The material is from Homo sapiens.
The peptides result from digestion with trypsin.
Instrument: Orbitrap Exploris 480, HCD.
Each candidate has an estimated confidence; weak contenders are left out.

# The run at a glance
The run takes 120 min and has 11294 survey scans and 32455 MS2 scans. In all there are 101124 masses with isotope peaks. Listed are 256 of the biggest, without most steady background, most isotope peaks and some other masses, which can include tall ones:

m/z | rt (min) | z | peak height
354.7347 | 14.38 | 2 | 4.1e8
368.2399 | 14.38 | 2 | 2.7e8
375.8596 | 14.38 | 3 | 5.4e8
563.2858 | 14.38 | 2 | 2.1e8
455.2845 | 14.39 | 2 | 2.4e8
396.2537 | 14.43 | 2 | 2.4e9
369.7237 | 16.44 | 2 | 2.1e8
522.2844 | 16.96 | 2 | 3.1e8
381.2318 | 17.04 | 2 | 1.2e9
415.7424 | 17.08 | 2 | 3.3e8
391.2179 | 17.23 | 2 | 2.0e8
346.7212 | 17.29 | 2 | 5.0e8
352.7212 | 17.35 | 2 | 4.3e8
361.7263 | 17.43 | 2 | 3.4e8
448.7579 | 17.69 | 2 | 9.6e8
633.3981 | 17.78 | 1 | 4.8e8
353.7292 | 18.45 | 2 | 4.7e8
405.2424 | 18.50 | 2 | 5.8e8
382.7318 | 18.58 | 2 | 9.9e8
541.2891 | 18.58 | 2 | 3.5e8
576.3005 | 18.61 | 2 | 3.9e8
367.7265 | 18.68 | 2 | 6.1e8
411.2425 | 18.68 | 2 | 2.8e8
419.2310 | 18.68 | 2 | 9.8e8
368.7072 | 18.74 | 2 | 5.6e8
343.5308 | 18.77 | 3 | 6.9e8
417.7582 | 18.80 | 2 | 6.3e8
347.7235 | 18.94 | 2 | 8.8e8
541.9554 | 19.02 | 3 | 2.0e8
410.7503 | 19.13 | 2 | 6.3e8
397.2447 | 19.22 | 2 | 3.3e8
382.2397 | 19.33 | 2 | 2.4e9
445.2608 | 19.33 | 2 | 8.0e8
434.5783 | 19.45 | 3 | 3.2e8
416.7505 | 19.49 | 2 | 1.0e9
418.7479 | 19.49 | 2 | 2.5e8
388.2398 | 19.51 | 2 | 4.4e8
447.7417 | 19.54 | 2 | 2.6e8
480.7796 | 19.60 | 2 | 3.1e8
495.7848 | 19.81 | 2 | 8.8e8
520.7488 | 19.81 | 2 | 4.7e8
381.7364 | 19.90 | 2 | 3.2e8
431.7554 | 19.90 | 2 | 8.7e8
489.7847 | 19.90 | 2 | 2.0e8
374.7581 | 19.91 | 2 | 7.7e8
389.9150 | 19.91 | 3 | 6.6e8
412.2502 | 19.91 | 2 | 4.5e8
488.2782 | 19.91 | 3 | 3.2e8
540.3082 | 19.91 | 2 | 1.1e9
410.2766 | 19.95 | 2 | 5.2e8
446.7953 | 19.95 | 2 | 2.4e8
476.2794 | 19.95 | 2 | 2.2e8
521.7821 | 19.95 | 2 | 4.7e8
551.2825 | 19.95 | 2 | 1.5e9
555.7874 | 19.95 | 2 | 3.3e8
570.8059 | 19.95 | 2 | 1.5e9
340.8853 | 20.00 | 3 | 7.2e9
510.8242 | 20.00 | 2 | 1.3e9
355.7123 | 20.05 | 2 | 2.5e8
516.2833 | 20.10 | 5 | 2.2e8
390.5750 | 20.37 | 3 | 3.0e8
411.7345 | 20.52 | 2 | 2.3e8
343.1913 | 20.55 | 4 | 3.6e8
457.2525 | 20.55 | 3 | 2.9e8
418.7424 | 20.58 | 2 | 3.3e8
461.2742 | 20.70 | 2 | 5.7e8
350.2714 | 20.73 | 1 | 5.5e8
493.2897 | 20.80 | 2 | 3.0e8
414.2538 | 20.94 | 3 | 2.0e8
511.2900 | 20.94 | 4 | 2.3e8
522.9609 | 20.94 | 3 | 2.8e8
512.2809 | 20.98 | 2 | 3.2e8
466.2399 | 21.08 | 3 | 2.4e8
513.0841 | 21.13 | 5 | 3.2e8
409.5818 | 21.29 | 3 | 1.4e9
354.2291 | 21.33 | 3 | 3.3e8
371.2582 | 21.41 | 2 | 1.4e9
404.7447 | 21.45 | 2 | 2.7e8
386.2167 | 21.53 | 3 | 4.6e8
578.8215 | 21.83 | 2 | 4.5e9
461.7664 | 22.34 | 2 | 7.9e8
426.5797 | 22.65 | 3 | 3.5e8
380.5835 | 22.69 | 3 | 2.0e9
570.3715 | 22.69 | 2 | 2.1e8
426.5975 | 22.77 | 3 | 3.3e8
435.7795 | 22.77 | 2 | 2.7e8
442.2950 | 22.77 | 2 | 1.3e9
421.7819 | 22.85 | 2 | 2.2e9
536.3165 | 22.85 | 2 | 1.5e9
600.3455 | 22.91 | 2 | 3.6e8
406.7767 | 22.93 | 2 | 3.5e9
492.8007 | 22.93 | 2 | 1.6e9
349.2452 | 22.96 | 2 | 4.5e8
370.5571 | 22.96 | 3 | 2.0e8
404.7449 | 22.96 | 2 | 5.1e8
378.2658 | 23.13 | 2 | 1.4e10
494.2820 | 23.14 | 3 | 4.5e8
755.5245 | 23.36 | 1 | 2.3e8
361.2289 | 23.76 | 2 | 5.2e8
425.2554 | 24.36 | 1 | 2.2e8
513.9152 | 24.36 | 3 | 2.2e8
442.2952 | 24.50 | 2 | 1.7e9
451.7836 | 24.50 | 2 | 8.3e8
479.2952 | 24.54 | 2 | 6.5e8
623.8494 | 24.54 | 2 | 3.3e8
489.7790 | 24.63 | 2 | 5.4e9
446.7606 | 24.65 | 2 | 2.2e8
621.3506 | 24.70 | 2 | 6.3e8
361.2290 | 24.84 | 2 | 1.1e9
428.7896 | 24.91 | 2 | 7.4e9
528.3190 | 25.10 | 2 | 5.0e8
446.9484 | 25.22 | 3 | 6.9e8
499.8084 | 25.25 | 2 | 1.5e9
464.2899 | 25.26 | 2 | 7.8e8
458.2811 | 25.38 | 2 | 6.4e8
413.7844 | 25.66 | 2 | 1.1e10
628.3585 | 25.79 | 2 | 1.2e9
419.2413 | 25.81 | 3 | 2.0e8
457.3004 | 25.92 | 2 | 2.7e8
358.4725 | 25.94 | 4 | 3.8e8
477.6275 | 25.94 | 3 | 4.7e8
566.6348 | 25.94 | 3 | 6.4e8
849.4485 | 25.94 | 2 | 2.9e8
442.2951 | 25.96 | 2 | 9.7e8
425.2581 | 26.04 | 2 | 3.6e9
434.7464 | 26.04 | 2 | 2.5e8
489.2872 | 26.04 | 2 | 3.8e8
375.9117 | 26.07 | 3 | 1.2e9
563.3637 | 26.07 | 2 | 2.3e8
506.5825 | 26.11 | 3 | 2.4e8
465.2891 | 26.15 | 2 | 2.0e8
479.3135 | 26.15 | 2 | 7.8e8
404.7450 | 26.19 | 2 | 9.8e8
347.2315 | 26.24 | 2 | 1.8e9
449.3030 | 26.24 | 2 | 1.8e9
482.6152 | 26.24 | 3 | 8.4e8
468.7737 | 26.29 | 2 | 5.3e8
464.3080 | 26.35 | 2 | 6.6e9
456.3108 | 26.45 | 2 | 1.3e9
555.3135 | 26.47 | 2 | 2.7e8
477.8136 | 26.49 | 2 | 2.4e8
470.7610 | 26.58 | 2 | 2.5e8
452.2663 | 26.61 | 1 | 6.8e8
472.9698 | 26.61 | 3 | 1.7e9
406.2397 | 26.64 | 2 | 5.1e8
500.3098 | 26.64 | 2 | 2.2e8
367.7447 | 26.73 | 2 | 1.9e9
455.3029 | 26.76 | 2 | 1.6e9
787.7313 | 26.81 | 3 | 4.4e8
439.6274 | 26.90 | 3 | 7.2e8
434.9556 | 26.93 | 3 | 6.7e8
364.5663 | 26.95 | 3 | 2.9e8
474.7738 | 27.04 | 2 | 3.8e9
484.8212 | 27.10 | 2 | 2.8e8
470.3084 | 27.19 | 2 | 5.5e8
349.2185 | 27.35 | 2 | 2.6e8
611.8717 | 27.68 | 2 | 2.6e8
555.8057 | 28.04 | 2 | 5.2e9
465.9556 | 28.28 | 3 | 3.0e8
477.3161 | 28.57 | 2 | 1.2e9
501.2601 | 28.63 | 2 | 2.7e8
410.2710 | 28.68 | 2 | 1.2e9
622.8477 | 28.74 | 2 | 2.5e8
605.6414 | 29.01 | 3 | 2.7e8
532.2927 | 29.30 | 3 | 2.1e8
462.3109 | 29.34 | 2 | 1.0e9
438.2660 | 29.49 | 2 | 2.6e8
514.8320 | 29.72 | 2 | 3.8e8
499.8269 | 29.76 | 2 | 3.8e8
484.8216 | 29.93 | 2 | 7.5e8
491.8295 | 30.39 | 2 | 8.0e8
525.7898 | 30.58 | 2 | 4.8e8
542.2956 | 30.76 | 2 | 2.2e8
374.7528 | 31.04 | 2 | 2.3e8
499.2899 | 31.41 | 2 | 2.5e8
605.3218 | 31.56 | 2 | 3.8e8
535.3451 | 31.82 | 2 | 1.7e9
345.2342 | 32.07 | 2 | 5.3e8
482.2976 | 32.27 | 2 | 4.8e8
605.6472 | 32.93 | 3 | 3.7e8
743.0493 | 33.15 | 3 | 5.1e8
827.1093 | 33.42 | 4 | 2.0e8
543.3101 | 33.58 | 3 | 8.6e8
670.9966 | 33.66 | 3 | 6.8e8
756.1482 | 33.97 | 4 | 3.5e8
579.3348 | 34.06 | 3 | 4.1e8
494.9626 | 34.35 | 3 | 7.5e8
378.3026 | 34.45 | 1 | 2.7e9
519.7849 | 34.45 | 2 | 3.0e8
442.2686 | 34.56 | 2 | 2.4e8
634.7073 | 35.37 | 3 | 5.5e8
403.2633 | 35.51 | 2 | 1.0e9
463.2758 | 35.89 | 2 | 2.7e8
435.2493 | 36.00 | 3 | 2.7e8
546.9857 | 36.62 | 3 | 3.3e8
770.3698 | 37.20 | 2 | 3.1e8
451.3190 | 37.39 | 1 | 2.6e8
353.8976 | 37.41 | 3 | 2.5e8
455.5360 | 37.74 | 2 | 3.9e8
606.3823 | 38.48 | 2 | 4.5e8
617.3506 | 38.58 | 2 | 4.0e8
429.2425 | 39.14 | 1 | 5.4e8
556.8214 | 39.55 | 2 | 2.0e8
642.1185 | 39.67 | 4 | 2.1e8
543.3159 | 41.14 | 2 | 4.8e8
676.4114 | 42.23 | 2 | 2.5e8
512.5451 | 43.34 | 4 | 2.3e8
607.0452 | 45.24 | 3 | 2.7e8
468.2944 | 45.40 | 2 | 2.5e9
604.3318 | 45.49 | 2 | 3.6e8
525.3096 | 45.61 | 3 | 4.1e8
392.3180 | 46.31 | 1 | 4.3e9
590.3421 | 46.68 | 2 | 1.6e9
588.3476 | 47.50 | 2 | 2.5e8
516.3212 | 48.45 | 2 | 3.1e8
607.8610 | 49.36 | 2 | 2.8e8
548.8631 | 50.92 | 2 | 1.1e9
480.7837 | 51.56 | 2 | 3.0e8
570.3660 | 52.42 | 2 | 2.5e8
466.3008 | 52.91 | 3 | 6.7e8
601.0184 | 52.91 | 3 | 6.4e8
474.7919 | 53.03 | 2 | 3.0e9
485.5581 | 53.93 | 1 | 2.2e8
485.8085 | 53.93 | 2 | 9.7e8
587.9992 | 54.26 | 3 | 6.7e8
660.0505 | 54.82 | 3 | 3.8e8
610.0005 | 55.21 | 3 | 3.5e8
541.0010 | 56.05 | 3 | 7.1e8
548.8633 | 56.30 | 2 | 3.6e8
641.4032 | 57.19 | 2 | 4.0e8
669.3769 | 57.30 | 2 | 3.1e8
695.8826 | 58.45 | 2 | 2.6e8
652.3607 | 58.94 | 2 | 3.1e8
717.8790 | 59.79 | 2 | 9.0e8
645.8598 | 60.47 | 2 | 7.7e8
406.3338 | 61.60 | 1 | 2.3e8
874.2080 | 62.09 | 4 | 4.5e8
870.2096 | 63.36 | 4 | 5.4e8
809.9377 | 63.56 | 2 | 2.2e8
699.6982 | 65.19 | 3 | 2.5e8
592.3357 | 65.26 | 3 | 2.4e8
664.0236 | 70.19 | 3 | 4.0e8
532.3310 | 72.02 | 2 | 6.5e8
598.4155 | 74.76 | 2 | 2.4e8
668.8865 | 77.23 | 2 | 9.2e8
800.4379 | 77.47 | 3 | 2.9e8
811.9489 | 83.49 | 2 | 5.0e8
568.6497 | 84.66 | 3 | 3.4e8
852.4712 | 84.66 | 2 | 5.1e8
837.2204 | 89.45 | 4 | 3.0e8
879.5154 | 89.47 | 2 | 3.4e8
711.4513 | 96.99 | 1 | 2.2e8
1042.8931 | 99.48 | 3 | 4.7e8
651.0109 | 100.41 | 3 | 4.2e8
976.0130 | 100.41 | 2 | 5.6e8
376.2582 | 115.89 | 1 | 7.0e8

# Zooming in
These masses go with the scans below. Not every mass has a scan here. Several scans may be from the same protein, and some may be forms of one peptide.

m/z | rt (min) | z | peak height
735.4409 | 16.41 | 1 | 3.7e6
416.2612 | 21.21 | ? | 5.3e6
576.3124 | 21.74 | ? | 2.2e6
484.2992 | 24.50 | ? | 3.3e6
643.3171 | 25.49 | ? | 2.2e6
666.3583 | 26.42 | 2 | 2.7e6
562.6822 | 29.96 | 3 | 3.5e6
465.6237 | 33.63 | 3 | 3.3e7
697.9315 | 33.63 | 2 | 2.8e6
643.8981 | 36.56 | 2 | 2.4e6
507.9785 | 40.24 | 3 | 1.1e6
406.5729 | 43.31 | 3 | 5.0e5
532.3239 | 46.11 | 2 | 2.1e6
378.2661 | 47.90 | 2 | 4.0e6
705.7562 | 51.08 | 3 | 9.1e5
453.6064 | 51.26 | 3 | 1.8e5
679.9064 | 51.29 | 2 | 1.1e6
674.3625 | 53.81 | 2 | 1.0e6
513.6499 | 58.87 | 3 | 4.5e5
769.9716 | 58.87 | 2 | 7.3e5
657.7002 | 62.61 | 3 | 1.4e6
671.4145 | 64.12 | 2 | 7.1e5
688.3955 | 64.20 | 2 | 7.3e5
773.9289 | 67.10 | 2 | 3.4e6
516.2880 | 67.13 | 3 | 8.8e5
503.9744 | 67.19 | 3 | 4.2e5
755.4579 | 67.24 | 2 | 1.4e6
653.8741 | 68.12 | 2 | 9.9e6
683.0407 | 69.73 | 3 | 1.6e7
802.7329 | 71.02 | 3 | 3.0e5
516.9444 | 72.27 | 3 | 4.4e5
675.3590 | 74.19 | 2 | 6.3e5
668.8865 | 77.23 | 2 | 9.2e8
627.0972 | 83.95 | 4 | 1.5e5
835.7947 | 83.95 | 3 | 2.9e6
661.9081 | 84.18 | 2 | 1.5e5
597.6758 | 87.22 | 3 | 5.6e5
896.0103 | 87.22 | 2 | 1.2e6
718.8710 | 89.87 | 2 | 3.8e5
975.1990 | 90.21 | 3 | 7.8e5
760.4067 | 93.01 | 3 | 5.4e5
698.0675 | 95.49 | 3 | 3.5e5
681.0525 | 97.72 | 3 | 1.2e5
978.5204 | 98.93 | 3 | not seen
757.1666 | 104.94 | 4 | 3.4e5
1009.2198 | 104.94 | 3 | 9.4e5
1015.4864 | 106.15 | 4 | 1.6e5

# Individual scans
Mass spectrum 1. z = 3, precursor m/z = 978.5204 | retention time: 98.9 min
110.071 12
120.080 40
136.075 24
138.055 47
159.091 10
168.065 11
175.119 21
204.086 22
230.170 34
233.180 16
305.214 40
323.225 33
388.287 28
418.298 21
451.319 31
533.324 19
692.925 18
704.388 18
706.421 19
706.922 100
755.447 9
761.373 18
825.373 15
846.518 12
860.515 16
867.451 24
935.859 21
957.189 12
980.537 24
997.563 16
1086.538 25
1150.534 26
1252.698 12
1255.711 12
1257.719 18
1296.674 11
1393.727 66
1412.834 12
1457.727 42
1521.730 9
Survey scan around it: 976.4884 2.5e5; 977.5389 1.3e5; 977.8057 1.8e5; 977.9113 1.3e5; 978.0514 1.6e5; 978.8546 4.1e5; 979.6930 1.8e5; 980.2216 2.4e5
Sequences that fit:
- [TMTpro]-LDGNYLK[TMTpro]PPIPLDLM[Oxidation]M[Oxidation]C[Carbamidomethyl]FR, probability 99%
Annotation: 120.080: immonium F; 136.075: immonium Y; 175.119: y1; 305.214: whole tag; 418.298: b1; 533.324: b2; 704.388: b4; 706.922: b7++; 755.447: b8++; 825.373: y6-CH4SO; 860.515: b10++; 867.451: b5; 957.189: precursor-CH4SO+++; 980.537: b6; 1150.534: y9-CH4SO; 1412.834: b7; 1457.727: y12-CH4SO; 1521.730: y12

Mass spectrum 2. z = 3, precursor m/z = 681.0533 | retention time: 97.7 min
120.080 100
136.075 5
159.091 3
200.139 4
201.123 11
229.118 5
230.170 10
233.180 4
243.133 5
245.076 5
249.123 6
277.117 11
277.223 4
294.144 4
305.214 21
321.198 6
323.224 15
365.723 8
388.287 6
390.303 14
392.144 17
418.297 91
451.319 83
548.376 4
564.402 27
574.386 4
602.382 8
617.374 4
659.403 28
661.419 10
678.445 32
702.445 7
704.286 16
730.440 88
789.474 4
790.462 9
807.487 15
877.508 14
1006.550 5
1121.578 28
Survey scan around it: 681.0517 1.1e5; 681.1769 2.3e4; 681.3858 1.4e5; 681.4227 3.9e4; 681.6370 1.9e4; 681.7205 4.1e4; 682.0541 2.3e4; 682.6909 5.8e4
Sequences that fit:
- [TMTpro]-IPSGAFEDLENLK[TMTpro], probability 99%
Annotation: 120.080: immonium F; 201.123: int(DL-CO); 229.118: int(DL); 243.133: int(LE); 245.076: int(ED); 249.123: int(FE-CO); 277.117: int(FE); 305.214: whole tag; 390.303: a1; 392.144: int(FED); 418.297: b1; 451.319: y1; 564.402: y2; 574.386: a3; 602.382: b3; 659.403: b4; 661.419: y3-NH3; 678.445: y3; 702.445: a5; 730.440: b5; 789.474: y4-H2O; 790.462: y4-NH3; 807.487: y4; 877.508: b6; 1006.550: b7; 1121.578: b8

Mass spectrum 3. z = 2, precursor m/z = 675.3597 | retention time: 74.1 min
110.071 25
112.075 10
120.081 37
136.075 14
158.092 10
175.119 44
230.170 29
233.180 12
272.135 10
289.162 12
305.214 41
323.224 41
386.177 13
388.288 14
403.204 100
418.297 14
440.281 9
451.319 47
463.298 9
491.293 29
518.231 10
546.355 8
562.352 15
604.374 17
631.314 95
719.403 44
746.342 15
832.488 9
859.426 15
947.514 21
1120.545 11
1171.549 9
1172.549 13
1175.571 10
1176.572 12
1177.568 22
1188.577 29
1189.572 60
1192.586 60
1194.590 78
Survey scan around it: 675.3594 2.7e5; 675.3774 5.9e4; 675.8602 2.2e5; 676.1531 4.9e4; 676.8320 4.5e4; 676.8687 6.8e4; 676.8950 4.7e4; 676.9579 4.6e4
Sequences that fit:
- [TMTpro]-WIN[Deamidated]LDNNR, probability 99%
Annotation: 158.092: y1-NH3; 175.119: y1; 272.135: y2-NH3; 289.162: y2; 305.214: whole tag; 386.177: y3-NH3; 403.204: y3; 463.298: a1; 491.293: b1; 518.231: y4; 604.374: b2; 631.314: y5; 719.403: b3; 746.342: y6; 832.488: b4; 859.426: y7; 947.514: b5

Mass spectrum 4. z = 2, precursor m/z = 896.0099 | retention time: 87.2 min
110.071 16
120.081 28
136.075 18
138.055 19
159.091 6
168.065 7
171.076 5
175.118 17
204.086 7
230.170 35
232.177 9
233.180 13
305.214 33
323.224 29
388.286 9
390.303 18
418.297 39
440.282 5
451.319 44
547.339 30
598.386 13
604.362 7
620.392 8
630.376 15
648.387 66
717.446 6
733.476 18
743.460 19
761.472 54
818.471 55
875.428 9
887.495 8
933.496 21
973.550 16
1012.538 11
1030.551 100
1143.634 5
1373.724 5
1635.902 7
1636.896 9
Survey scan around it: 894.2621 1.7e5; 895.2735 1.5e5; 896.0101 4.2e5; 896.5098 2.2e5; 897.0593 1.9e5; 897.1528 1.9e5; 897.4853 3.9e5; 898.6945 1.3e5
Sequences that fit:
- [TMTpro]-IETIPN[Deamidated]GYFK[TMTpro], probability 99%
Annotation: 120.081: immonium F; 136.075: immonium Y; 305.214: whole tag; 390.303: a1; 418.297: b1; 451.319: y1; 547.339: b2; 598.386: y2; 620.392: a3; 630.376: b3-H2O; 648.387: b3; 733.476: a4; 743.460: b4-H2O; 761.472: b4; 818.471: y4; 887.495: precursor-NH3++; 933.496: y5; 973.550: b6; 1030.551: y6; 1143.634: y7; 1373.724: y9

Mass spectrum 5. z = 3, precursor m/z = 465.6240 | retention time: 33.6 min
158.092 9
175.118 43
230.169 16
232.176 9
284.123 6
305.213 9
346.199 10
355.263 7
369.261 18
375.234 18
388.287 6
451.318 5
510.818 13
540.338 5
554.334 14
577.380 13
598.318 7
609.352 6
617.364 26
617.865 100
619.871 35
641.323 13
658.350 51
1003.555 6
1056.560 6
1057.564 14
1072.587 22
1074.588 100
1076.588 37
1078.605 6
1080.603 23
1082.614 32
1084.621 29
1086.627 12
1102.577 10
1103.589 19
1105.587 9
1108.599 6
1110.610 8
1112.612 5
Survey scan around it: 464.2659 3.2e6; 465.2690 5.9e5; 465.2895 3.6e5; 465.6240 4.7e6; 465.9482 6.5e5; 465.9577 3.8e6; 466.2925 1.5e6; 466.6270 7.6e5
Sequences that fit:
- [TMTpro]-K[TMTpro]PGESLR, probability 95%
Annotation: 158.092: y1-NH3; 175.118: y1; 284.123: int(PGE); 305.213: whole tag; 369.261: b1++; 375.234: y3; 510.818: b4++; 554.334: b5++; 641.323: y6-NH3; 658.350: y6

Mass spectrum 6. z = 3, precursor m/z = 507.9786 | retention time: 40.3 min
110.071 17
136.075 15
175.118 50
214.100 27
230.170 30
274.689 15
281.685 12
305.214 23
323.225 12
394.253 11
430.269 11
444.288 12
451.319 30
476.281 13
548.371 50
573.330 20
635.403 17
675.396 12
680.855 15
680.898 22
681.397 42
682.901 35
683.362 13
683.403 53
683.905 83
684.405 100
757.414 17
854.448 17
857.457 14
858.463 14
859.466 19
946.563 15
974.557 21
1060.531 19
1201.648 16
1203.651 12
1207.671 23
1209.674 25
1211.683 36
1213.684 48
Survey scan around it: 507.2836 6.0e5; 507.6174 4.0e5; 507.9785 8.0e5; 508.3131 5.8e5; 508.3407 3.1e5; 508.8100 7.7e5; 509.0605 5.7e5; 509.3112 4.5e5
Sequences that fit:
- [TMTpro]-REPSLSPK[TMTpro], probability 90%
Annotation: 274.689: y2++; 305.214: whole tag; 451.319: y1; 548.371: y2; 573.330: b2-NH3; 635.403: y3; 757.414: b4-NH3; 946.563: a6; 974.557: b6

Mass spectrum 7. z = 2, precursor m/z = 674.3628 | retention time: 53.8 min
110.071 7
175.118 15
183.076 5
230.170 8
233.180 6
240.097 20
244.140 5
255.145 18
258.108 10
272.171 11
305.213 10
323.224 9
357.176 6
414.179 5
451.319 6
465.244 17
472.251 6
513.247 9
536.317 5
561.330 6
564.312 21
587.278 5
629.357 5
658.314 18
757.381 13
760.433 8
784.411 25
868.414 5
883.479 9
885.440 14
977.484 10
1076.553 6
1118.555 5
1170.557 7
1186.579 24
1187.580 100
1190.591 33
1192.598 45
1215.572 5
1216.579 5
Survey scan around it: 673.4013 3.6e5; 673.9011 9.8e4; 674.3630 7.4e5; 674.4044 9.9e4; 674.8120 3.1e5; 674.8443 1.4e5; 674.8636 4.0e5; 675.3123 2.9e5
Sequences that fit:
- [TMTpro]-C[Carbamidomethyl]VPVC[Carbamidomethyl]GVPR, probability 99%
Annotation: 175.118: y1; 255.145: y2-NH3; 272.171: y2; 305.213: whole tag; 414.179: int(PVC[Carbamidomethyl]G); 465.244: b1; 513.247: int(PVC[Carbamidomethyl]GV); 536.317: a2; 564.312: b2; 760.433: b4; 784.411: y7; 883.479: y8; 977.484: b6; 1076.553: b7

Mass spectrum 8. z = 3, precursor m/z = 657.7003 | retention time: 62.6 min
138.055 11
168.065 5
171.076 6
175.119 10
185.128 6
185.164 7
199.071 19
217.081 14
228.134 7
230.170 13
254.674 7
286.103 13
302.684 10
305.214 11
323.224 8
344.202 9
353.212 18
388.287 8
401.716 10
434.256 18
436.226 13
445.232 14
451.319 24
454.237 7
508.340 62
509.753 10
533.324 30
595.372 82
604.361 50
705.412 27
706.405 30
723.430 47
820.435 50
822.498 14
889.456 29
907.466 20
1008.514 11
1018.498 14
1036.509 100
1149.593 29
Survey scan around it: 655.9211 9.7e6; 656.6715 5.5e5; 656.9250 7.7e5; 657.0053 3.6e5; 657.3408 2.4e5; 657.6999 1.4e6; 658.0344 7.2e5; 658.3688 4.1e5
Sequences that fit:
- [TMTpro]-EVATN[Deamidated]SELVQSGK[TMTpro], probability 99%
Annotation: 199.071: int(TN[Deamidated]-H2O); 217.081: int(TN[Deamidated]); 228.134: int(VQ); 254.674: y2++; 305.214: whole tag; 353.212: y4-H2O++; 434.256: b1; 451.319: y1; 508.340: y2; 533.324: b2; 595.372: y3; 604.361: b3; 705.412: b4; 706.405: y4-NH3; 723.430: y4; 820.435: b5; 822.498: y5; 889.456: b6-H2O; 907.466: b6; 1008.514: a7; 1018.498: b7-H2O; 1036.509: b7; 1149.593: b8

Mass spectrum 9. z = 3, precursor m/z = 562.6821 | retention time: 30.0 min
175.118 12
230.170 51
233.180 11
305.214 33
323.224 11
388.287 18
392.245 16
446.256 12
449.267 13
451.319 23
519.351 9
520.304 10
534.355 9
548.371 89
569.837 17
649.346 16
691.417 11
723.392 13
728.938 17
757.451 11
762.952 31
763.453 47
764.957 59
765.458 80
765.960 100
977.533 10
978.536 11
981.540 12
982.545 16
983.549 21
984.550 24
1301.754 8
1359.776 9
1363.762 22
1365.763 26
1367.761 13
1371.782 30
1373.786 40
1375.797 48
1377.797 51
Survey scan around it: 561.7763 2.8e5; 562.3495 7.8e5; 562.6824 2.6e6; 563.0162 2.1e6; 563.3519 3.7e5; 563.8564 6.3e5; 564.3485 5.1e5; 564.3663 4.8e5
Sequences that fit:
- [TMTpro]-SQEGK[TMTpro]PK[TMTpro], probability 99%
Annotation: 305.214: whole tag; 392.245: b1; 451.319: y1; 519.351: y4++; 520.304: b2; 548.371: y2; 569.837: b5++; 649.346: b3

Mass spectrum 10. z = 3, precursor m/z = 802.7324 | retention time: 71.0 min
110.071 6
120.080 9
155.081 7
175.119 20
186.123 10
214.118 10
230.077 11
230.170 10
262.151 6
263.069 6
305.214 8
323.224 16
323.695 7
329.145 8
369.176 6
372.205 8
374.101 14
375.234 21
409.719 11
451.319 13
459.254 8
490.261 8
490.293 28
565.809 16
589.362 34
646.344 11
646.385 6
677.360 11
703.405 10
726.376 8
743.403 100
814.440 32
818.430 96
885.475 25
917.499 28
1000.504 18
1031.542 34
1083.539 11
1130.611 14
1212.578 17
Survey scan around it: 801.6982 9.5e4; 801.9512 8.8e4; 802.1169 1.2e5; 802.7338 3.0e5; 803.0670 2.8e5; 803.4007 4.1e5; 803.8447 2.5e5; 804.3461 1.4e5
Sequences that fit:
- [TMTpro]-GQVGGDVNVEM[Oxidation]DAAPGVDLSR, probability 99%
Annotation: 155.081: int(PG); 175.119: y1; 186.123: int(VN-CO); 214.118: int(VN); 230.077: int(GGD); 262.151: y2; 263.069: int(M[Oxidation]D); 305.214: whole tag; 329.145: int(DVN); 369.176: int(PGVD); 372.205: y7++; 375.234: y3; 490.261: y4; 490.293: b2; 589.362: b3; 646.344: y6; 646.385: b4; 703.405: b5; 726.376: y7-NH3; 743.403: y7; 814.440: y8; 818.430: b6; 885.475: y9; 917.499: b7; 1000.504: y10; 1031.542: b8; 1083.539: y11-CH4SO; 1130.611: b9; 1212.578: y12-CH4SO

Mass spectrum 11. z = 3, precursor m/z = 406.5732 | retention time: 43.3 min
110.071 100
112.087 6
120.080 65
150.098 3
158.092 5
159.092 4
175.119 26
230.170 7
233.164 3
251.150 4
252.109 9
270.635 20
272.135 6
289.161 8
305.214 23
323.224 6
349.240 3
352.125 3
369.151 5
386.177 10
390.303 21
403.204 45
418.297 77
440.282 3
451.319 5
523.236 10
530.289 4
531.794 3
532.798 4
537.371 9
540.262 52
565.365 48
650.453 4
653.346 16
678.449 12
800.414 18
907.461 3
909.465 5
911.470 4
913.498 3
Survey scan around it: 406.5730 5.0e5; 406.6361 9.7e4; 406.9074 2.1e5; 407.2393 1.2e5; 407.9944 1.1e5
Sequences that fit:
- [TMTpro]-LFLHNNR, probability 99%
Annotation: 110.071: immonium H; 112.087: immonium R-NH3; 120.080: immonium F; 158.092: y1-NH3; 175.119: y1; 251.150: int(LH); 252.109: int(HN); 270.635: y4++; 272.135: y2-NH3; 289.161: y2; 305.214: whole tag; 386.177: y3-NH3; 390.303: a1; 403.204: y3; 418.297: b1; 523.236: y4-NH3; 537.371: a2; 540.262: y4; 565.365: b2; 650.453: a3; 653.346: y5; 678.449: b3; 800.414: y6

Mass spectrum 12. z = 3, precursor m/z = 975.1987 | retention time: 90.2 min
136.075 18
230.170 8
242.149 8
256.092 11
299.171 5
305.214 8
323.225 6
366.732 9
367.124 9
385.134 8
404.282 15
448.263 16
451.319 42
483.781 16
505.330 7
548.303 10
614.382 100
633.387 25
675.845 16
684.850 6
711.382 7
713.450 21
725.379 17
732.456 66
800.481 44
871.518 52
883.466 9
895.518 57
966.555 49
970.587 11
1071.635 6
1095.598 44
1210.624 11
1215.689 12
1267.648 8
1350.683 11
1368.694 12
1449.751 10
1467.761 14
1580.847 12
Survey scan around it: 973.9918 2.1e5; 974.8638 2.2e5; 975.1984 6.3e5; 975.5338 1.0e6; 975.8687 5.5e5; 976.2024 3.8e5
Sequences that fit:
- [TMTpro]-VTQVYAEN[Deamidated]GTVLQGSTVASVYK[TMTpro], probability 99%
Annotation: 136.075: immonium Y; 242.149: int(LQ); 299.171: int(LQG); 305.214: whole tag; 404.282: b1; 451.319: y1; 505.330: b2; 614.382: y2; 633.387: b3; 713.450: y3; 732.456: b4; 800.481: y4; 871.518: y5; 895.518: b5; 966.555: b6; 970.587: y6; 1071.635: y7; 1095.598: b7; 1210.624: b8; 1215.689: y9; 1267.648: b9; 1350.683: b10-H2O; 1368.694: b10; 1449.751: b11-H2O; 1467.761: b11; 1580.847: b12

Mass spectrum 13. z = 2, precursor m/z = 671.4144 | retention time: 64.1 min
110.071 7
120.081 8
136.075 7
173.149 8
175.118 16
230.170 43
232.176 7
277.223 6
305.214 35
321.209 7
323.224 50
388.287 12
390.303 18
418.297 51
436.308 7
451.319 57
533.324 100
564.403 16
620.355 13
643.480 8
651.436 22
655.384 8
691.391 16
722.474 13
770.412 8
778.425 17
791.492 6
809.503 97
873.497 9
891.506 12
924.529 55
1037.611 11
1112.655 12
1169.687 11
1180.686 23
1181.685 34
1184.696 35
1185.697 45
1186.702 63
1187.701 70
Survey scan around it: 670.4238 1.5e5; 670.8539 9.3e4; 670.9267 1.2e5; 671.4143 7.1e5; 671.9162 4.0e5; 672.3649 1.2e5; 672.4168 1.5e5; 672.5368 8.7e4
Sequences that fit:
- [TMTpro]-LN[Deamidated]SASLK[TMTpro], probability 99%
Annotation: 305.214: whole tag; 390.303: a1; 418.297: b1; 451.319: y1; 533.324: b2; 564.403: y2; 620.355: b3; 651.436: y3; 691.391: b4; 722.474: y4; 778.425: b5; 791.492: y5-H2O; 809.503: y5; 873.497: b6-H2O; 891.506: b6; 924.529: y6

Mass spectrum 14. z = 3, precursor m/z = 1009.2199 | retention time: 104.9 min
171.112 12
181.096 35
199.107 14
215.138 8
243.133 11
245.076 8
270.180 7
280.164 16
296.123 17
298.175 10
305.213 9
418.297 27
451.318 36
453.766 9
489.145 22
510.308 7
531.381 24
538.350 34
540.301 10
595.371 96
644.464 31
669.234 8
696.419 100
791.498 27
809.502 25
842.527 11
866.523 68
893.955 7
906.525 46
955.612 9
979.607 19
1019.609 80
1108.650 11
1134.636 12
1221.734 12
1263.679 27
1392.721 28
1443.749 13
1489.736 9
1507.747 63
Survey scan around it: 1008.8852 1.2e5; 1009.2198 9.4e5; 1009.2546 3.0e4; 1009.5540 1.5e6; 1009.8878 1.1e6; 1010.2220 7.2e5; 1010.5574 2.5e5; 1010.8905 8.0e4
Sequences that fit:
- [TMTpro]-ILLM[Oxidation]DLN[Deamidated]EEDPTVLELGITGSK[TMTpro], probability 99%
Annotation: 171.112: int(LG); 181.096: int(PT-H2O); 199.107: int(PT); 215.138: int(IT); 243.133: int(LE); 245.076: int(N[Deamidated]E); 280.164: int(PTV-H2O); 298.175: int(PTV); 305.213: whole tag; 418.297: b1; 451.318: y1; 489.145: int(N[Deamidated]EED); 531.381: b2; 538.350: y2; 540.301: int(PTVLE); 595.371: y3; 644.464: b3; 696.419: y4; 791.498: b4; 809.502: y5; 842.527: b5-CH4SO; 866.523: y6; 906.525: b5; 955.612: b6-CH4SO; 979.607: y7; 1019.609: b6; 1108.650: y8; 1134.636: b7; 1221.734: y9; 1263.679: b8; 1392.721: b9; 1443.749: b10-CH4SO; 1489.736: b10-H2O; 1507.747: b10

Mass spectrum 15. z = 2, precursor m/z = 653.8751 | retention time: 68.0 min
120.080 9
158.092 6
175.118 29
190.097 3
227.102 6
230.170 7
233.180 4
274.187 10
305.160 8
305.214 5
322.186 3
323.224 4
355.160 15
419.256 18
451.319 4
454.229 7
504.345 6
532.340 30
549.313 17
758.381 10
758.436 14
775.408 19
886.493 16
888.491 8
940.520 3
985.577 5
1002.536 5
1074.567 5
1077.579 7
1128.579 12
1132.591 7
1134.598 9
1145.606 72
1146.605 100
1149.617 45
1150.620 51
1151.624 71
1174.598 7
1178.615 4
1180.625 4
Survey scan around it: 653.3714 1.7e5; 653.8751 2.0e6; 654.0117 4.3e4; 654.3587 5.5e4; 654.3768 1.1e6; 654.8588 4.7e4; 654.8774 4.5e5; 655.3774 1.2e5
Sequences that fit:
- [TMTpro]-NLPEQVFR, probability 99%
Annotation: 120.080: immonium F; 158.092: y1-NH3; 175.118: y1; 305.160: y2-NH3; 305.214: whole tag; 322.186: y2; 355.160: int(PEQ); 419.256: b1; 454.229: int(PEQV); 504.345: a2; 532.340: b2; 549.313: y4; 758.381: y6-NH3; 758.436: b4; 775.408: y6; 886.493: b5; 888.491: y7

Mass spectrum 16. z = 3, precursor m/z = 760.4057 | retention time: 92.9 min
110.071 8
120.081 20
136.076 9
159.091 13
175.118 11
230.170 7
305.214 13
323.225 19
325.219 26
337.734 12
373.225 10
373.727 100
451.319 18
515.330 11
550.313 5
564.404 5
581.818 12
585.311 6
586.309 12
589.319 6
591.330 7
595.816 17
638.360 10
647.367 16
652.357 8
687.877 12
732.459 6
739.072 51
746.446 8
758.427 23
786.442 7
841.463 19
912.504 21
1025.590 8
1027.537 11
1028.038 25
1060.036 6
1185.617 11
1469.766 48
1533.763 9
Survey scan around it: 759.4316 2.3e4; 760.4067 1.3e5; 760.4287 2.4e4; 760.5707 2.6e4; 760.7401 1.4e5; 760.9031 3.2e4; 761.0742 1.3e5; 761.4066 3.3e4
Sequences that fit:
- [TMTpro]-RLGN[Deamidated]GVQC[Carbamidomethyl]LAM[Oxidation]GWGLLGR, probability 85%
- anything else, probability 15%
Annotation: 159.091: immonium W; 175.118: y1; 305.214: whole tag; 373.727: b4++; 515.330: y5; 595.816: b8++; 652.357: b9++; 687.877: b10++; 739.072: precursor-CH4SO+++; 746.446: b4; 758.427: y7; 786.442: b5-NH3; 841.463: y8-CH4SO; 912.504: y9-CH4SO; 1025.590: y10-CH4SO; 1185.617: y11-CH4SO; 1469.766: y14-CH4SO; 1533.763: y14

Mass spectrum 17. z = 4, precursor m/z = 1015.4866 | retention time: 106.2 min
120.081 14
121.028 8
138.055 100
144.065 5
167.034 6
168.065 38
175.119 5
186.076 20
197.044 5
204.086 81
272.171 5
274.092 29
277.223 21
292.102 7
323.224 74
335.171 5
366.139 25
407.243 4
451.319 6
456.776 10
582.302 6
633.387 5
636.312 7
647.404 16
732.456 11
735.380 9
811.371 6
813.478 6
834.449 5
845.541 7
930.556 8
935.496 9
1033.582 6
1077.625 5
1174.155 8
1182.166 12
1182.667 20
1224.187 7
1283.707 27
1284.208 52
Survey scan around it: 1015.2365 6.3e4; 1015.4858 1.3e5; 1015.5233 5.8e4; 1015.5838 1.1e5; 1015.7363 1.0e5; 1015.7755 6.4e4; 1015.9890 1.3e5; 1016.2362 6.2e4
Sequences that fit:
- [TMTpro]-GIASVLQELNVTVVTSLC[Carbamidomethyl]R plus an N-glycan near 1696 Da; its composition is open, probability 90%
Annotation: 138.055: ox HexNAc fragment; 144.065: ox HexNAc fragment; 168.065: ox HexNAc-2H2O; 175.119: y1; 186.076: ox HexNAc-H2O; 204.086: ox HexNAc; 366.139: ox HexHexNAc; 633.387: b4; 636.312: y5; 732.456: b5; 735.380: y6; 834.449: y7; 845.541: b6; 935.496: y8; 1182.166: Y0++; 1182.667: Y0++ 13C; 1283.707: Y1++; 1284.208: Y1++ 13C

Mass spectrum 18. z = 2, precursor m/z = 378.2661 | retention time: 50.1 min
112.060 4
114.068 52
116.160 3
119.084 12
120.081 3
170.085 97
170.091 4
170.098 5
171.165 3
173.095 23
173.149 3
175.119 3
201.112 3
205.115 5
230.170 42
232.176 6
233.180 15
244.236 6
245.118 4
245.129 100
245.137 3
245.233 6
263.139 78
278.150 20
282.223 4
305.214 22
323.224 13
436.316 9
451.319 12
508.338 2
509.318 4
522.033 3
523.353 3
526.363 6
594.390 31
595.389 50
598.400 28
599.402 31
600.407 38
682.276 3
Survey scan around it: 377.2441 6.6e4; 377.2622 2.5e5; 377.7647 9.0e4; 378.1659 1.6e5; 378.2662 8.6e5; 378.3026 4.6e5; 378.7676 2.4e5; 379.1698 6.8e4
Sequences that fit: none found

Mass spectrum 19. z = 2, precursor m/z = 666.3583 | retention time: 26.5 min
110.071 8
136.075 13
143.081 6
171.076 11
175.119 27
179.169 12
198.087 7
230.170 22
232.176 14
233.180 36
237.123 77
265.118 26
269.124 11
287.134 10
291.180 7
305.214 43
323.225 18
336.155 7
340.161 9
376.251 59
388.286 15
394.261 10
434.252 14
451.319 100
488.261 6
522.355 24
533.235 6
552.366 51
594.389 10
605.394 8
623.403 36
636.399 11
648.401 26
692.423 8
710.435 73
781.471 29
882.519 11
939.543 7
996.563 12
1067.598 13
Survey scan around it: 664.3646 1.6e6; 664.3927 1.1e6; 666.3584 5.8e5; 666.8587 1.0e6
Sequences that fit:
- TYAGGTASATK[TMTpro], probability 99%
Annotation: 136.075: immonium Y; 237.123: a2; 265.118: b2; 287.134: int(AGGT); 305.214: whole tag; 336.155: b3; 451.319: y1; 533.235: b6-H2O; 552.366: y2; 605.394: y3-H2O; 623.403: y3; 692.423: y4-H2O; 710.435: y4; 781.471: y5; 882.519: y6; 939.543: y7; 996.563: y8; 1067.598: y9

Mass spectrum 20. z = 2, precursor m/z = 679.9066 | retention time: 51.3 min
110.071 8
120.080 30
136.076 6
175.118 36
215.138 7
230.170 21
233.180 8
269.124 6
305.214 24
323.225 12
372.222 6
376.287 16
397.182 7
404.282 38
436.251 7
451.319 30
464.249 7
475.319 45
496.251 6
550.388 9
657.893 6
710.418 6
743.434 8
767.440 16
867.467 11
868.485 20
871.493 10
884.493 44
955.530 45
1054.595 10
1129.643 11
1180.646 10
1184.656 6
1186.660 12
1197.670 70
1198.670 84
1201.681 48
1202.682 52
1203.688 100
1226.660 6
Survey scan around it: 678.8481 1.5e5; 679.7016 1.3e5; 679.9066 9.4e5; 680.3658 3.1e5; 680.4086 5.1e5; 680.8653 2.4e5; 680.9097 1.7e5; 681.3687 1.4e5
Sequences that fit:
- [TMTpro]-VAPGNQVTLR, probability 99%
Annotation: 175.118: y1; 269.124: int(PGN); 305.214: whole tag; 372.222: y3-NH3; 376.287: a1; 397.182: int(PGNQ); 404.282: b1; 475.319: b2; 496.251: int(PGNQV); 743.434: b5; 867.467: y8-NH3; 871.493: b6; 884.493: y8; 955.530: y9

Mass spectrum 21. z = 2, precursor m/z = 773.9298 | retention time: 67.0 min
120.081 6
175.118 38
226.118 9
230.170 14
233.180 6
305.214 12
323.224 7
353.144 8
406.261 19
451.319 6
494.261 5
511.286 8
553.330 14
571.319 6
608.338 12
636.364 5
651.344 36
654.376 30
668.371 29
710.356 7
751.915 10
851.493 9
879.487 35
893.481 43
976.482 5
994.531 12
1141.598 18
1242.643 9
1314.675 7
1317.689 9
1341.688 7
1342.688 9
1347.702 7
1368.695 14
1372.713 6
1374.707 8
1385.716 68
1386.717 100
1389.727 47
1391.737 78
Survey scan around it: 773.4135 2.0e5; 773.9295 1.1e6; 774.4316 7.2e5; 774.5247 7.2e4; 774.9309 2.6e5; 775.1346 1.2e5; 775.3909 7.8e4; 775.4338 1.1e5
Sequences that fit:
- [TMTpro]-TFTPQPPGLER, probability 99%
Annotation: 120.081: immonium F; 175.118: y1; 305.214: whole tag; 406.261: b1; 494.261: int(PPGLE); 553.330: b2; 571.319: y5; 636.364: b3-H2O; 651.344: y6-NH3; 654.376: b3; 668.371: y6; 851.493: a5; 879.487: b5; 893.481: y8; 994.531: y9; 1141.598: y10

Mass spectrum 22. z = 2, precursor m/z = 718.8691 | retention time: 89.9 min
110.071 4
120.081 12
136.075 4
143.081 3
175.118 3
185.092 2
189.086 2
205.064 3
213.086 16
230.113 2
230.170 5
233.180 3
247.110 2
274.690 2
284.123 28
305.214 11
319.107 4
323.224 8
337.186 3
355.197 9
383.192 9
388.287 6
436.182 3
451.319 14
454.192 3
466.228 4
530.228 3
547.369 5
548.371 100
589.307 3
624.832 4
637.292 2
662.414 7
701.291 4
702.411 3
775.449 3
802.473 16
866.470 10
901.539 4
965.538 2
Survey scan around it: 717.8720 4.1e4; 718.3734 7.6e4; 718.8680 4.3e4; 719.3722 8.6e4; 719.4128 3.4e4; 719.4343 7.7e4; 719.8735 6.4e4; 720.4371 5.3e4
Sequences that fit: none found

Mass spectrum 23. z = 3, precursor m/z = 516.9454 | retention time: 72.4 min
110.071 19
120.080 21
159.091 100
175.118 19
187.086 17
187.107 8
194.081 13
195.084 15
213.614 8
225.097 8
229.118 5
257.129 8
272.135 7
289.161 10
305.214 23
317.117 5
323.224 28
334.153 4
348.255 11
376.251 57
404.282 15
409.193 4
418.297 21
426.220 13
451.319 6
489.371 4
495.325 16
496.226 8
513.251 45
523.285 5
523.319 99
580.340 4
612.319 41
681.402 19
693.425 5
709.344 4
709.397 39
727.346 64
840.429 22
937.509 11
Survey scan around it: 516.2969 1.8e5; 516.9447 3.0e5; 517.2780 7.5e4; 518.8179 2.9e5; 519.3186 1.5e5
Sequences that fit:
- [TMTpro]-AFWLDVSHNR, probability 99%
Annotation: 110.071: immonium H; 120.080: immonium F; 159.091: immonium W; 175.118: y1; 187.107: int(VS); 213.614: y3++; 225.097: int(SH); 229.118: int(LD); 257.129: y4++; 272.135: y2-NH3; 289.161: y2; 305.214: whole tag; 334.153: int(FW); 348.255: a1; 376.251: b1; 409.193: y3-NH3; 426.220: y3; 495.325: a2; 496.226: y4-NH3; 513.251: y4; 523.319: b2; 612.319: y5; 681.402: a3; 709.397: b3; 727.346: y6; 840.429: y7; 937.509: b5

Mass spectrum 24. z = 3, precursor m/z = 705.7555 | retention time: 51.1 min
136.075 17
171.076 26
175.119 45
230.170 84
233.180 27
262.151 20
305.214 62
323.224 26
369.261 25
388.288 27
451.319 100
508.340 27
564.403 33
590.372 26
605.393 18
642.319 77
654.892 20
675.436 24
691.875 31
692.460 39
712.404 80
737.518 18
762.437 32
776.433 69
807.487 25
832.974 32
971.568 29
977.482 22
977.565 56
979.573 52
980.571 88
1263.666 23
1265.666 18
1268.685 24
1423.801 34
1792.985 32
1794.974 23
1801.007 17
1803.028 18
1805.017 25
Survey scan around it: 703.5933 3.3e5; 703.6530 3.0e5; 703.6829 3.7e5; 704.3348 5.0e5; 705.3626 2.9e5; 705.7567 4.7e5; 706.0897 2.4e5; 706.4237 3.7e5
Sequences that fit:
- [TMTpro]-K[TMTpro]LGGSQEDQIK[TMTpro], probability 99%
Annotation: 305.214: whole tag; 369.261: b1++; 451.319: y1; 564.403: y2; 590.372: b6++; 654.892: b7++; 675.436: y3-NH3; 692.460: y3; 712.404: b8++; 737.518: b1; 776.433: b9++; 807.487: y4; 832.974: b10++; 1265.666: y9; 1423.801: b8

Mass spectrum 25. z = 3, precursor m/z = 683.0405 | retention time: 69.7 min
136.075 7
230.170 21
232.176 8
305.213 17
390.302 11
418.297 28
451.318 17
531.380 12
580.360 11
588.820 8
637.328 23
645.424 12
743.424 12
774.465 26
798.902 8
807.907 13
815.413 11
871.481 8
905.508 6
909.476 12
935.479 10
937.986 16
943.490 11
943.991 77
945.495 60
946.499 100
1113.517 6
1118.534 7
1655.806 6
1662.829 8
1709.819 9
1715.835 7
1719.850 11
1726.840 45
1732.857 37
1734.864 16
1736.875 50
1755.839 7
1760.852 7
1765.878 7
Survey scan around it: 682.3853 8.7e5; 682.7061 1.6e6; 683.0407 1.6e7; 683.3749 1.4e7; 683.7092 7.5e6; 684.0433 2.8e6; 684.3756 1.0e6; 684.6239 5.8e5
Sequences that fit:
- [TMTpro]-ILNEMRDQYEK[TMTpro], probability 99%
Annotation: 136.075: immonium Y; 305.213: whole tag; 390.302: a1; 418.297: b1; 451.318: y1; 531.380: b2; 580.360: y2; 588.820: b7++; 637.328: y7++; 645.424: b3; 743.424: y3; 774.465: b4; 798.902: b10++; 815.413: y10++; 871.481: y4; 905.508: b5

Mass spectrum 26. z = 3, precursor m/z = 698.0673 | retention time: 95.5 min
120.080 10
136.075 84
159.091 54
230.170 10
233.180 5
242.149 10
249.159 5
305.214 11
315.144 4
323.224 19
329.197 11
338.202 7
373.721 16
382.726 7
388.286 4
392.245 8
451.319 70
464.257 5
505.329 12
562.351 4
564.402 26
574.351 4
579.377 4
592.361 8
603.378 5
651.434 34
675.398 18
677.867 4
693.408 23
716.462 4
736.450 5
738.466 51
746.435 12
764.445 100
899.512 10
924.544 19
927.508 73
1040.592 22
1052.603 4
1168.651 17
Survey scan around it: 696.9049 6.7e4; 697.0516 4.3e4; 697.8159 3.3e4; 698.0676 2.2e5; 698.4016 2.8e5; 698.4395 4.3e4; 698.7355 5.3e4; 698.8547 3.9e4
Sequences that fit:
- [TMTpro]-SISTAYLQWSSLK[TMTpro], probability 99%
Annotation: 136.075: immonium Y; 159.091: immonium W; 242.149: int(LQ); 305.214: whole tag; 315.144: int(QW); 392.245: b1; 451.319: y1; 505.329: b2; 564.402: y2; 574.351: b3-H2O; 592.361: b3; 651.434: y3; 675.398: b4-H2O; 693.408: b4; 736.450: a5; 738.466: y4; 746.435: b5-H2O; 764.445: b5; 899.512: a6; 924.544: y5; 927.508: b6; 1040.592: b7; 1052.603: y6; 1168.651: b8

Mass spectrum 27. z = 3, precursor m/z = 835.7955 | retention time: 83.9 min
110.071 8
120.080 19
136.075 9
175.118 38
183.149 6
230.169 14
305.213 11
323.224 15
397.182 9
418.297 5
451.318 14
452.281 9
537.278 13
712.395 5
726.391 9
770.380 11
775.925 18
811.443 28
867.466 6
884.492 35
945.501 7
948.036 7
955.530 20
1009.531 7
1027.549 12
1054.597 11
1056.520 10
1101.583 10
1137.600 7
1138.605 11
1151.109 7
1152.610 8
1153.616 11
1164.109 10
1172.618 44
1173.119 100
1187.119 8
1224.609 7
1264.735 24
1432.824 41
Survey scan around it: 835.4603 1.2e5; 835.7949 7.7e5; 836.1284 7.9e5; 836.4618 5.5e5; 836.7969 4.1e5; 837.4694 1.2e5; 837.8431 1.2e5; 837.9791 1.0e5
Relative to scan 20, the neutral mass is about 1146.57 Da heavier. The peaks in common include scan 20's y1, y8 and y9.
Sequences that fit:
- [TMTpro]-FC[Carbamidomethyl]GTFRPAPLVAPGNQVTLR, probability 99%
Annotation: 120.080: immonium F; 175.118: y1; 305.213: whole tag; 397.182: int(PGNQ); 452.281: b1; 537.278: b6++; 726.391: b10++; 770.380: b4; 775.925: b11++; 811.443: b12++; 867.466: y8-NH3; 884.492: y8; 945.501: b15++; 955.530: y9; 1009.531: b16++; 1027.549: y19++; 1054.597: y10; 1056.520: b6-NH3; 1224.609: b8-NH3; 1264.735: y12; 1432.824: y14

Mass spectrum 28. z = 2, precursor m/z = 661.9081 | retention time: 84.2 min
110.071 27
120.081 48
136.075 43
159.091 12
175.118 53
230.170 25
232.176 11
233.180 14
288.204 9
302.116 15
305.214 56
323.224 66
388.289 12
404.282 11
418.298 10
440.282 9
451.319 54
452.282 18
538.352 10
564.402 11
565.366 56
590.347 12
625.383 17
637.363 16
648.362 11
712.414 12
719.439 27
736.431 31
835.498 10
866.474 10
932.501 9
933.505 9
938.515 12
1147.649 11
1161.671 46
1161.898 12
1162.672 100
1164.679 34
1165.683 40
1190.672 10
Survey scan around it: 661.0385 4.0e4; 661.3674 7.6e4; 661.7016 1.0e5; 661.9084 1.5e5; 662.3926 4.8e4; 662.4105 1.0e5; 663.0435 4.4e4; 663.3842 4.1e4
Sequences that fit:
- [TMTpro]-GFQVVVTLR, probability 90%
- [TMTpro]-FGQVVVTLR, probability 5%
Annotation, assuming the first: 120.081: immonium F; 175.118: y1; 288.204: y2; 305.214: whole tag; 637.363: b3; 736.431: b4; 835.498: b5

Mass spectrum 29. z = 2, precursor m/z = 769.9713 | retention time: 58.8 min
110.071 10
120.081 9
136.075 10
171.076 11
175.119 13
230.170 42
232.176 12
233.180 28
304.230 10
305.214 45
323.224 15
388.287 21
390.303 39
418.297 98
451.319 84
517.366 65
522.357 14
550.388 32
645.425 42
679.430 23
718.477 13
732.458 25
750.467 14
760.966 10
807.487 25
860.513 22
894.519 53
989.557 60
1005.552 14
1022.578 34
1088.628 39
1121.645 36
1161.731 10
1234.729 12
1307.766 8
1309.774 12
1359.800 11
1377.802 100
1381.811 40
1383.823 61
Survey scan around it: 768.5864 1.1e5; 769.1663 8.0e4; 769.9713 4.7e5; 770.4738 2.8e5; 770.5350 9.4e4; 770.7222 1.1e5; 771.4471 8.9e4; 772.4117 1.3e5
Sequences that fit:
- [TMTpro]-LVQSGAEVK[TMTpro], probability 99%
Annotation: 305.214: whole tag; 390.303: a1; 418.297: b1; 451.319: y1; 517.366: b2; 550.388: y2; 645.425: b3; 679.430: y3; 732.458: b4; 750.467: y4; 760.966: precursor-H2O++; 807.487: y5; 860.513: b6; 894.519: y6; 989.557: b7; 1005.552: y7-NH3; 1022.578: y7; 1088.628: b8; 1121.645: y8

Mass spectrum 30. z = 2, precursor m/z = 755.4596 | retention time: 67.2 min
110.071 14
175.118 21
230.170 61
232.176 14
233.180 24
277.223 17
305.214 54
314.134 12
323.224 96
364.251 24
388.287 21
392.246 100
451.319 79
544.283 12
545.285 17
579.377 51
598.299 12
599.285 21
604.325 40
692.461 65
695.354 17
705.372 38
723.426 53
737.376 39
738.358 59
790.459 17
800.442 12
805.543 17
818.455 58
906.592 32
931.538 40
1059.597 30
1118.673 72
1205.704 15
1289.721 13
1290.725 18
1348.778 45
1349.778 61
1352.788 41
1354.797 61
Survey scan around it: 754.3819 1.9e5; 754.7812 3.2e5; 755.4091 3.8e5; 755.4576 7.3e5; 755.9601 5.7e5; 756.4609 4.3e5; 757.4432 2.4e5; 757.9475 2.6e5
Sequences that fit:
- [TMTpro]-SPDTILQK[TMTpro], probability 99%
Annotation: 305.214: whole tag; 314.134: int(PDT); 364.251: a1; 392.246: b1; 451.319: y1; 579.377: y2; 604.325: b3; 692.461: y3; 705.372: b4; 790.459: a5; 800.442: b5-H2O; 805.543: y4; 818.455: b5; 906.592: y5; 931.538: b6; 1059.597: b7; 1118.673: y7

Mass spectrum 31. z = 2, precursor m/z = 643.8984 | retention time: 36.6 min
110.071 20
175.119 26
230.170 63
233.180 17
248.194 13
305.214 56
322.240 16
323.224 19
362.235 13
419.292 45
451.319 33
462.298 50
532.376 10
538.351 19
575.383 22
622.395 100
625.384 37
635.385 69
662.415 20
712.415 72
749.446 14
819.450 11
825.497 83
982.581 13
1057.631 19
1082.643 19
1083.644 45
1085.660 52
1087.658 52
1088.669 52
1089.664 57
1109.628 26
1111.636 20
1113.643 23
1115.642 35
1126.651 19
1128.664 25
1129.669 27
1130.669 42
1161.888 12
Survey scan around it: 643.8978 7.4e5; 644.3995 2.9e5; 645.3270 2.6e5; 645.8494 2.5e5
Sequences that fit:
- K[TMTpro]AASSSK[TMTpro], probability 15%
- [TMTpro]-KAASSSK[TMTpro], probability 15%
- anything else, probability 70%
Annotation, assuming the first: 305.214: whole tag; 451.319: y1; 538.351: y2; 575.383: b3; 625.384: y3; 635.385: precursor-NH3++; 662.415: b4; 712.415: y4; 749.446: b5; 819.450: b6-NH3

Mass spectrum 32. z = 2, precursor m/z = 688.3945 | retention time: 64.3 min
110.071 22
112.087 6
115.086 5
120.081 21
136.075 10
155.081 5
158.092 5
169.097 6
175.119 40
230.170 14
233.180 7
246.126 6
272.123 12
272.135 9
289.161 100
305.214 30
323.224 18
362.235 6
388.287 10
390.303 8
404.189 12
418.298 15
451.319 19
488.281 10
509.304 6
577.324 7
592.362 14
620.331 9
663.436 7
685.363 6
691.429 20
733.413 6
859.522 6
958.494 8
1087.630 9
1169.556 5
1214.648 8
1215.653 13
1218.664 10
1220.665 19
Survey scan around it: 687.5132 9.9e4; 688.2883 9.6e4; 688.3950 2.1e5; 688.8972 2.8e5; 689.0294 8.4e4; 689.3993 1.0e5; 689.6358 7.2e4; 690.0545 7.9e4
Sequences that fit:
- [TMTpro]-ISSVPAIN[Deamidated]NR, probability 99%
Annotation: 112.087: immonium R-NH3; 158.092: y1-NH3; 169.097: int(PA); 175.119: y1; 272.135: y2-NH3; 289.161: y2; 305.214: whole tag; 390.303: a1; 404.189: y3; 418.298: b1; 592.362: b3; 663.436: a4; 685.363: y6; 691.429: b4; 859.522: b6; 958.494: y9; 1087.630: b8

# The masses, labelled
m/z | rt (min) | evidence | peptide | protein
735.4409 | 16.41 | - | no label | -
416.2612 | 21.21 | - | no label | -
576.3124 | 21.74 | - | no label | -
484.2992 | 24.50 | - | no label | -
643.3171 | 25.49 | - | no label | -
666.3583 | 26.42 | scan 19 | TYAGGTASATK[TMTpro] | CAST
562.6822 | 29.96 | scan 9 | [TMTpro]-SQEGK[TMTpro]PK[TMTpro] | CAST (or a close relative)
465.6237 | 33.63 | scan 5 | [TMTpro]-K[TMTpro]PGESLR | IGHV5-10-1
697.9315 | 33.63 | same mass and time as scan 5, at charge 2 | [TMTpro]-K[TMTpro]PGESLR | IGHV5-10-1
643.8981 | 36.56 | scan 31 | K[TMTpro]AASSSK[TMTpro] (only a guess) | CAST (or a close relative), if the peptide is right
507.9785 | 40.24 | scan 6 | [TMTpro]-REPSLSPK[TMTpro] | CD55
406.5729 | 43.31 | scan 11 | [TMTpro]-LFLHNNR | PXDN
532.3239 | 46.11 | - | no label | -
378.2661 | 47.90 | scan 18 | no label | -
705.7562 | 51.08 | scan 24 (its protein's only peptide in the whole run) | [TMTpro]-K[TMTpro]LGGSQEDQIK[TMTpro] | TALDO1 (rests on one peptide)
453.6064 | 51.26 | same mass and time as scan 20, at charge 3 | [TMTpro]-VAPGNQVTLR | PCOLCE
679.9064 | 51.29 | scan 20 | [TMTpro]-VAPGNQVTLR | PCOLCE
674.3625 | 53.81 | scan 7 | [TMTpro]-C[Carbamidomethyl]VPVC[Carbamidomethyl]GVPR | C1S
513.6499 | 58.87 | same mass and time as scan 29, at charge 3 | [TMTpro]-LVQSGAEVK[TMTpro] | IGHV5-10-1 (or a close relative)
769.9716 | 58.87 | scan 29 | [TMTpro]-LVQSGAEVK[TMTpro] | IGHV5-10-1 (or a close relative)
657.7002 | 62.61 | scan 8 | [TMTpro]-EVATN[Deamidated]SELVQSGK[TMTpro] | KRT14 (or a close relative), a contaminant
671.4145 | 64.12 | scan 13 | [TMTpro]-LN[Deamidated]SASLK[TMTpro] | CD55
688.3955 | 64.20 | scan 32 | [TMTpro]-ISSVPAIN[Deamidated]NR | PRELP
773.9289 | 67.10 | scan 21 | [TMTpro]-TFTPQPPGLER | IGFALS
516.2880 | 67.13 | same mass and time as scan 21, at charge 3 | [TMTpro]-TFTPQPPGLER | IGFALS
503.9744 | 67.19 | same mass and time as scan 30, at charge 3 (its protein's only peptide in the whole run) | [TMTpro]-SPDTILQK[TMTpro] | EIF2S2 (rests on one peptide)
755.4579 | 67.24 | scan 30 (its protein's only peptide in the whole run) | [TMTpro]-SPDTILQK[TMTpro] | EIF2S2 (rests on one peptide)
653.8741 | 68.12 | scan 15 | [TMTpro]-NLPEQVFR | IGFALS
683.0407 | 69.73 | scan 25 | [TMTpro]-ILNEMRDQYEK[TMTpro] | KRT14 (or a close relative), a contaminant
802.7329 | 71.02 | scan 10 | [TMTpro]-GQVGGDVNVEM[Oxidation]DAAPGVDLSR | KRT14 (or a close relative), a contaminant
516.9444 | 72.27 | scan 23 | [TMTpro]-AFWLDVSHNR | IGFALS
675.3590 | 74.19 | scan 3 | [TMTpro]-WIN[Deamidated]LDNNR | PRELP
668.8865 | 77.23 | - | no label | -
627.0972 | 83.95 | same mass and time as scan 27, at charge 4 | [TMTpro]-FC[Carbamidomethyl]GTFRPAPLVAPGNQVTLR | PCOLCE
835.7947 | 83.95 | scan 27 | [TMTpro]-FC[Carbamidomethyl]GTFRPAPLVAPGNQVTLR | PCOLCE
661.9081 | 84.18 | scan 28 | [TMTpro]-GFQVVVTLR | C1S
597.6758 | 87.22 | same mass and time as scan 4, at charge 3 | [TMTpro]-IETIPN[Deamidated]GYFK[TMTpro] | PRELP
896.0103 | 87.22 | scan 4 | [TMTpro]-IETIPN[Deamidated]GYFK[TMTpro] | PRELP
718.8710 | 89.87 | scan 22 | no label | -
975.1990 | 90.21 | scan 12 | [TMTpro]-VTQVYAEN[Deamidated]GTVLQGSTVASVYK[TMTpro] | PON1
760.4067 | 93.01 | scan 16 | [TMTpro]-RLGN[Deamidated]GVQC[Carbamidomethyl]LAM[Oxidation]GWGLLGR | ELANE
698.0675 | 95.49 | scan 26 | [TMTpro]-SISTAYLQWSSLK[TMTpro] | IGHV5-10-1 (or a close relative)
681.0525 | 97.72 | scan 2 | [TMTpro]-IPSGAFEDLENLK[TMTpro] | PXDN
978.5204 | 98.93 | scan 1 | [TMTpro]-LDGNYLK[TMTpro]PPIPLDLM[Oxidation]M[Oxidation]C[Carbamidomethyl]FR | PRELP
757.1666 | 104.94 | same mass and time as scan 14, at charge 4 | [TMTpro]-ILLM[Oxidation]DLN[Deamidated]EEDPTVLELGITGSK[TMTpro] | PON1
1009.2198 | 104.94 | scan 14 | [TMTpro]-ILLM[Oxidation]DLN[Deamidated]EEDPTVLELGITGSK[TMTpro] | PON1
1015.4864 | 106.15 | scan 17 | [TMTpro]-GIASVLQELNVTVVTSLC[Carbamidomethyl]R plus an N-glycan near 1696 Da; its composition is open | ELANE

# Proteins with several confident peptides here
- Scans 1, 3, 4 and 32: 4 peptides of Prolargin (PRELP, P51888). These scans cover residues 130-137, 254-263, 303-312 and 357-375 of its 382 residues.
- Scans 2 and 11: 2 peptides of Peroxidasin homolog (PXDN, Q92626). These scans cover residues 101-113 and 163-169 of its 1479 residues.
- Scans 5, 26 and 29: 3 peptides of Immunoglobulin heavy variable 5-10-1 (IGHV5-10-1, A0A0J9YXX1). These scans cover residues 23-38 and 94-106 of its 117 residues. 2 of the peptides could also come from a close relative.
- Scans 6 and 13: 2 peptides of Complement decay-accelerating factor (CD55, P08174). These scans cover residues 104-110 and 135-142 of its 381 residues.
- Scans 7 and 28: 2 peptides of Complement C1s subcomponent (C1S, P09871). These scans cover residues 211-219 and 421-429 of its 688 residues.
- Scans 8, 10 and 25: 3 peptides of Keratin, type I cytoskeletal 14 (KRT14, P02533), a common contaminant. These scans cover residues 262-293 and 316-328 of its 472 residues. 2 of the peptides could also come from a close relative.
- Scans 9 and 19: 2 peptides of Isoform 5 of Calpastatin (CAST, P20810-5). These scans cover residues 60-70 and 113-119 of its 756 residues. 1 of the peptides could also come from a close relative. Scan 31 may belong here too.
- Scans 12 and 14: 2 peptides of Serum paraoxonase/arylesterase 1 (PON1, P27169). These scans cover residues 85-106 and 317-338 of its 355 residues.
- Scans 15, 21 and 23: 3 peptides of Insulin-like growth factor-binding protein complex acid labile subunit (IGFALS, P35858). These scans cover residues 376-383, 484-493 and 520-530 of its 605 residues.
- Scans 16 and 17: 2 peptides of Neutrophil elastase (ELANE, P08246). These scans cover residues 144-161 and 164-182 of its 267 residues.
- Scans 20 and 27: 2 peptides of Procollagen C-endopeptidase enhancer 1 (PCOLCE, Q15113). These scans cover residues 111-130 of its 449 residues.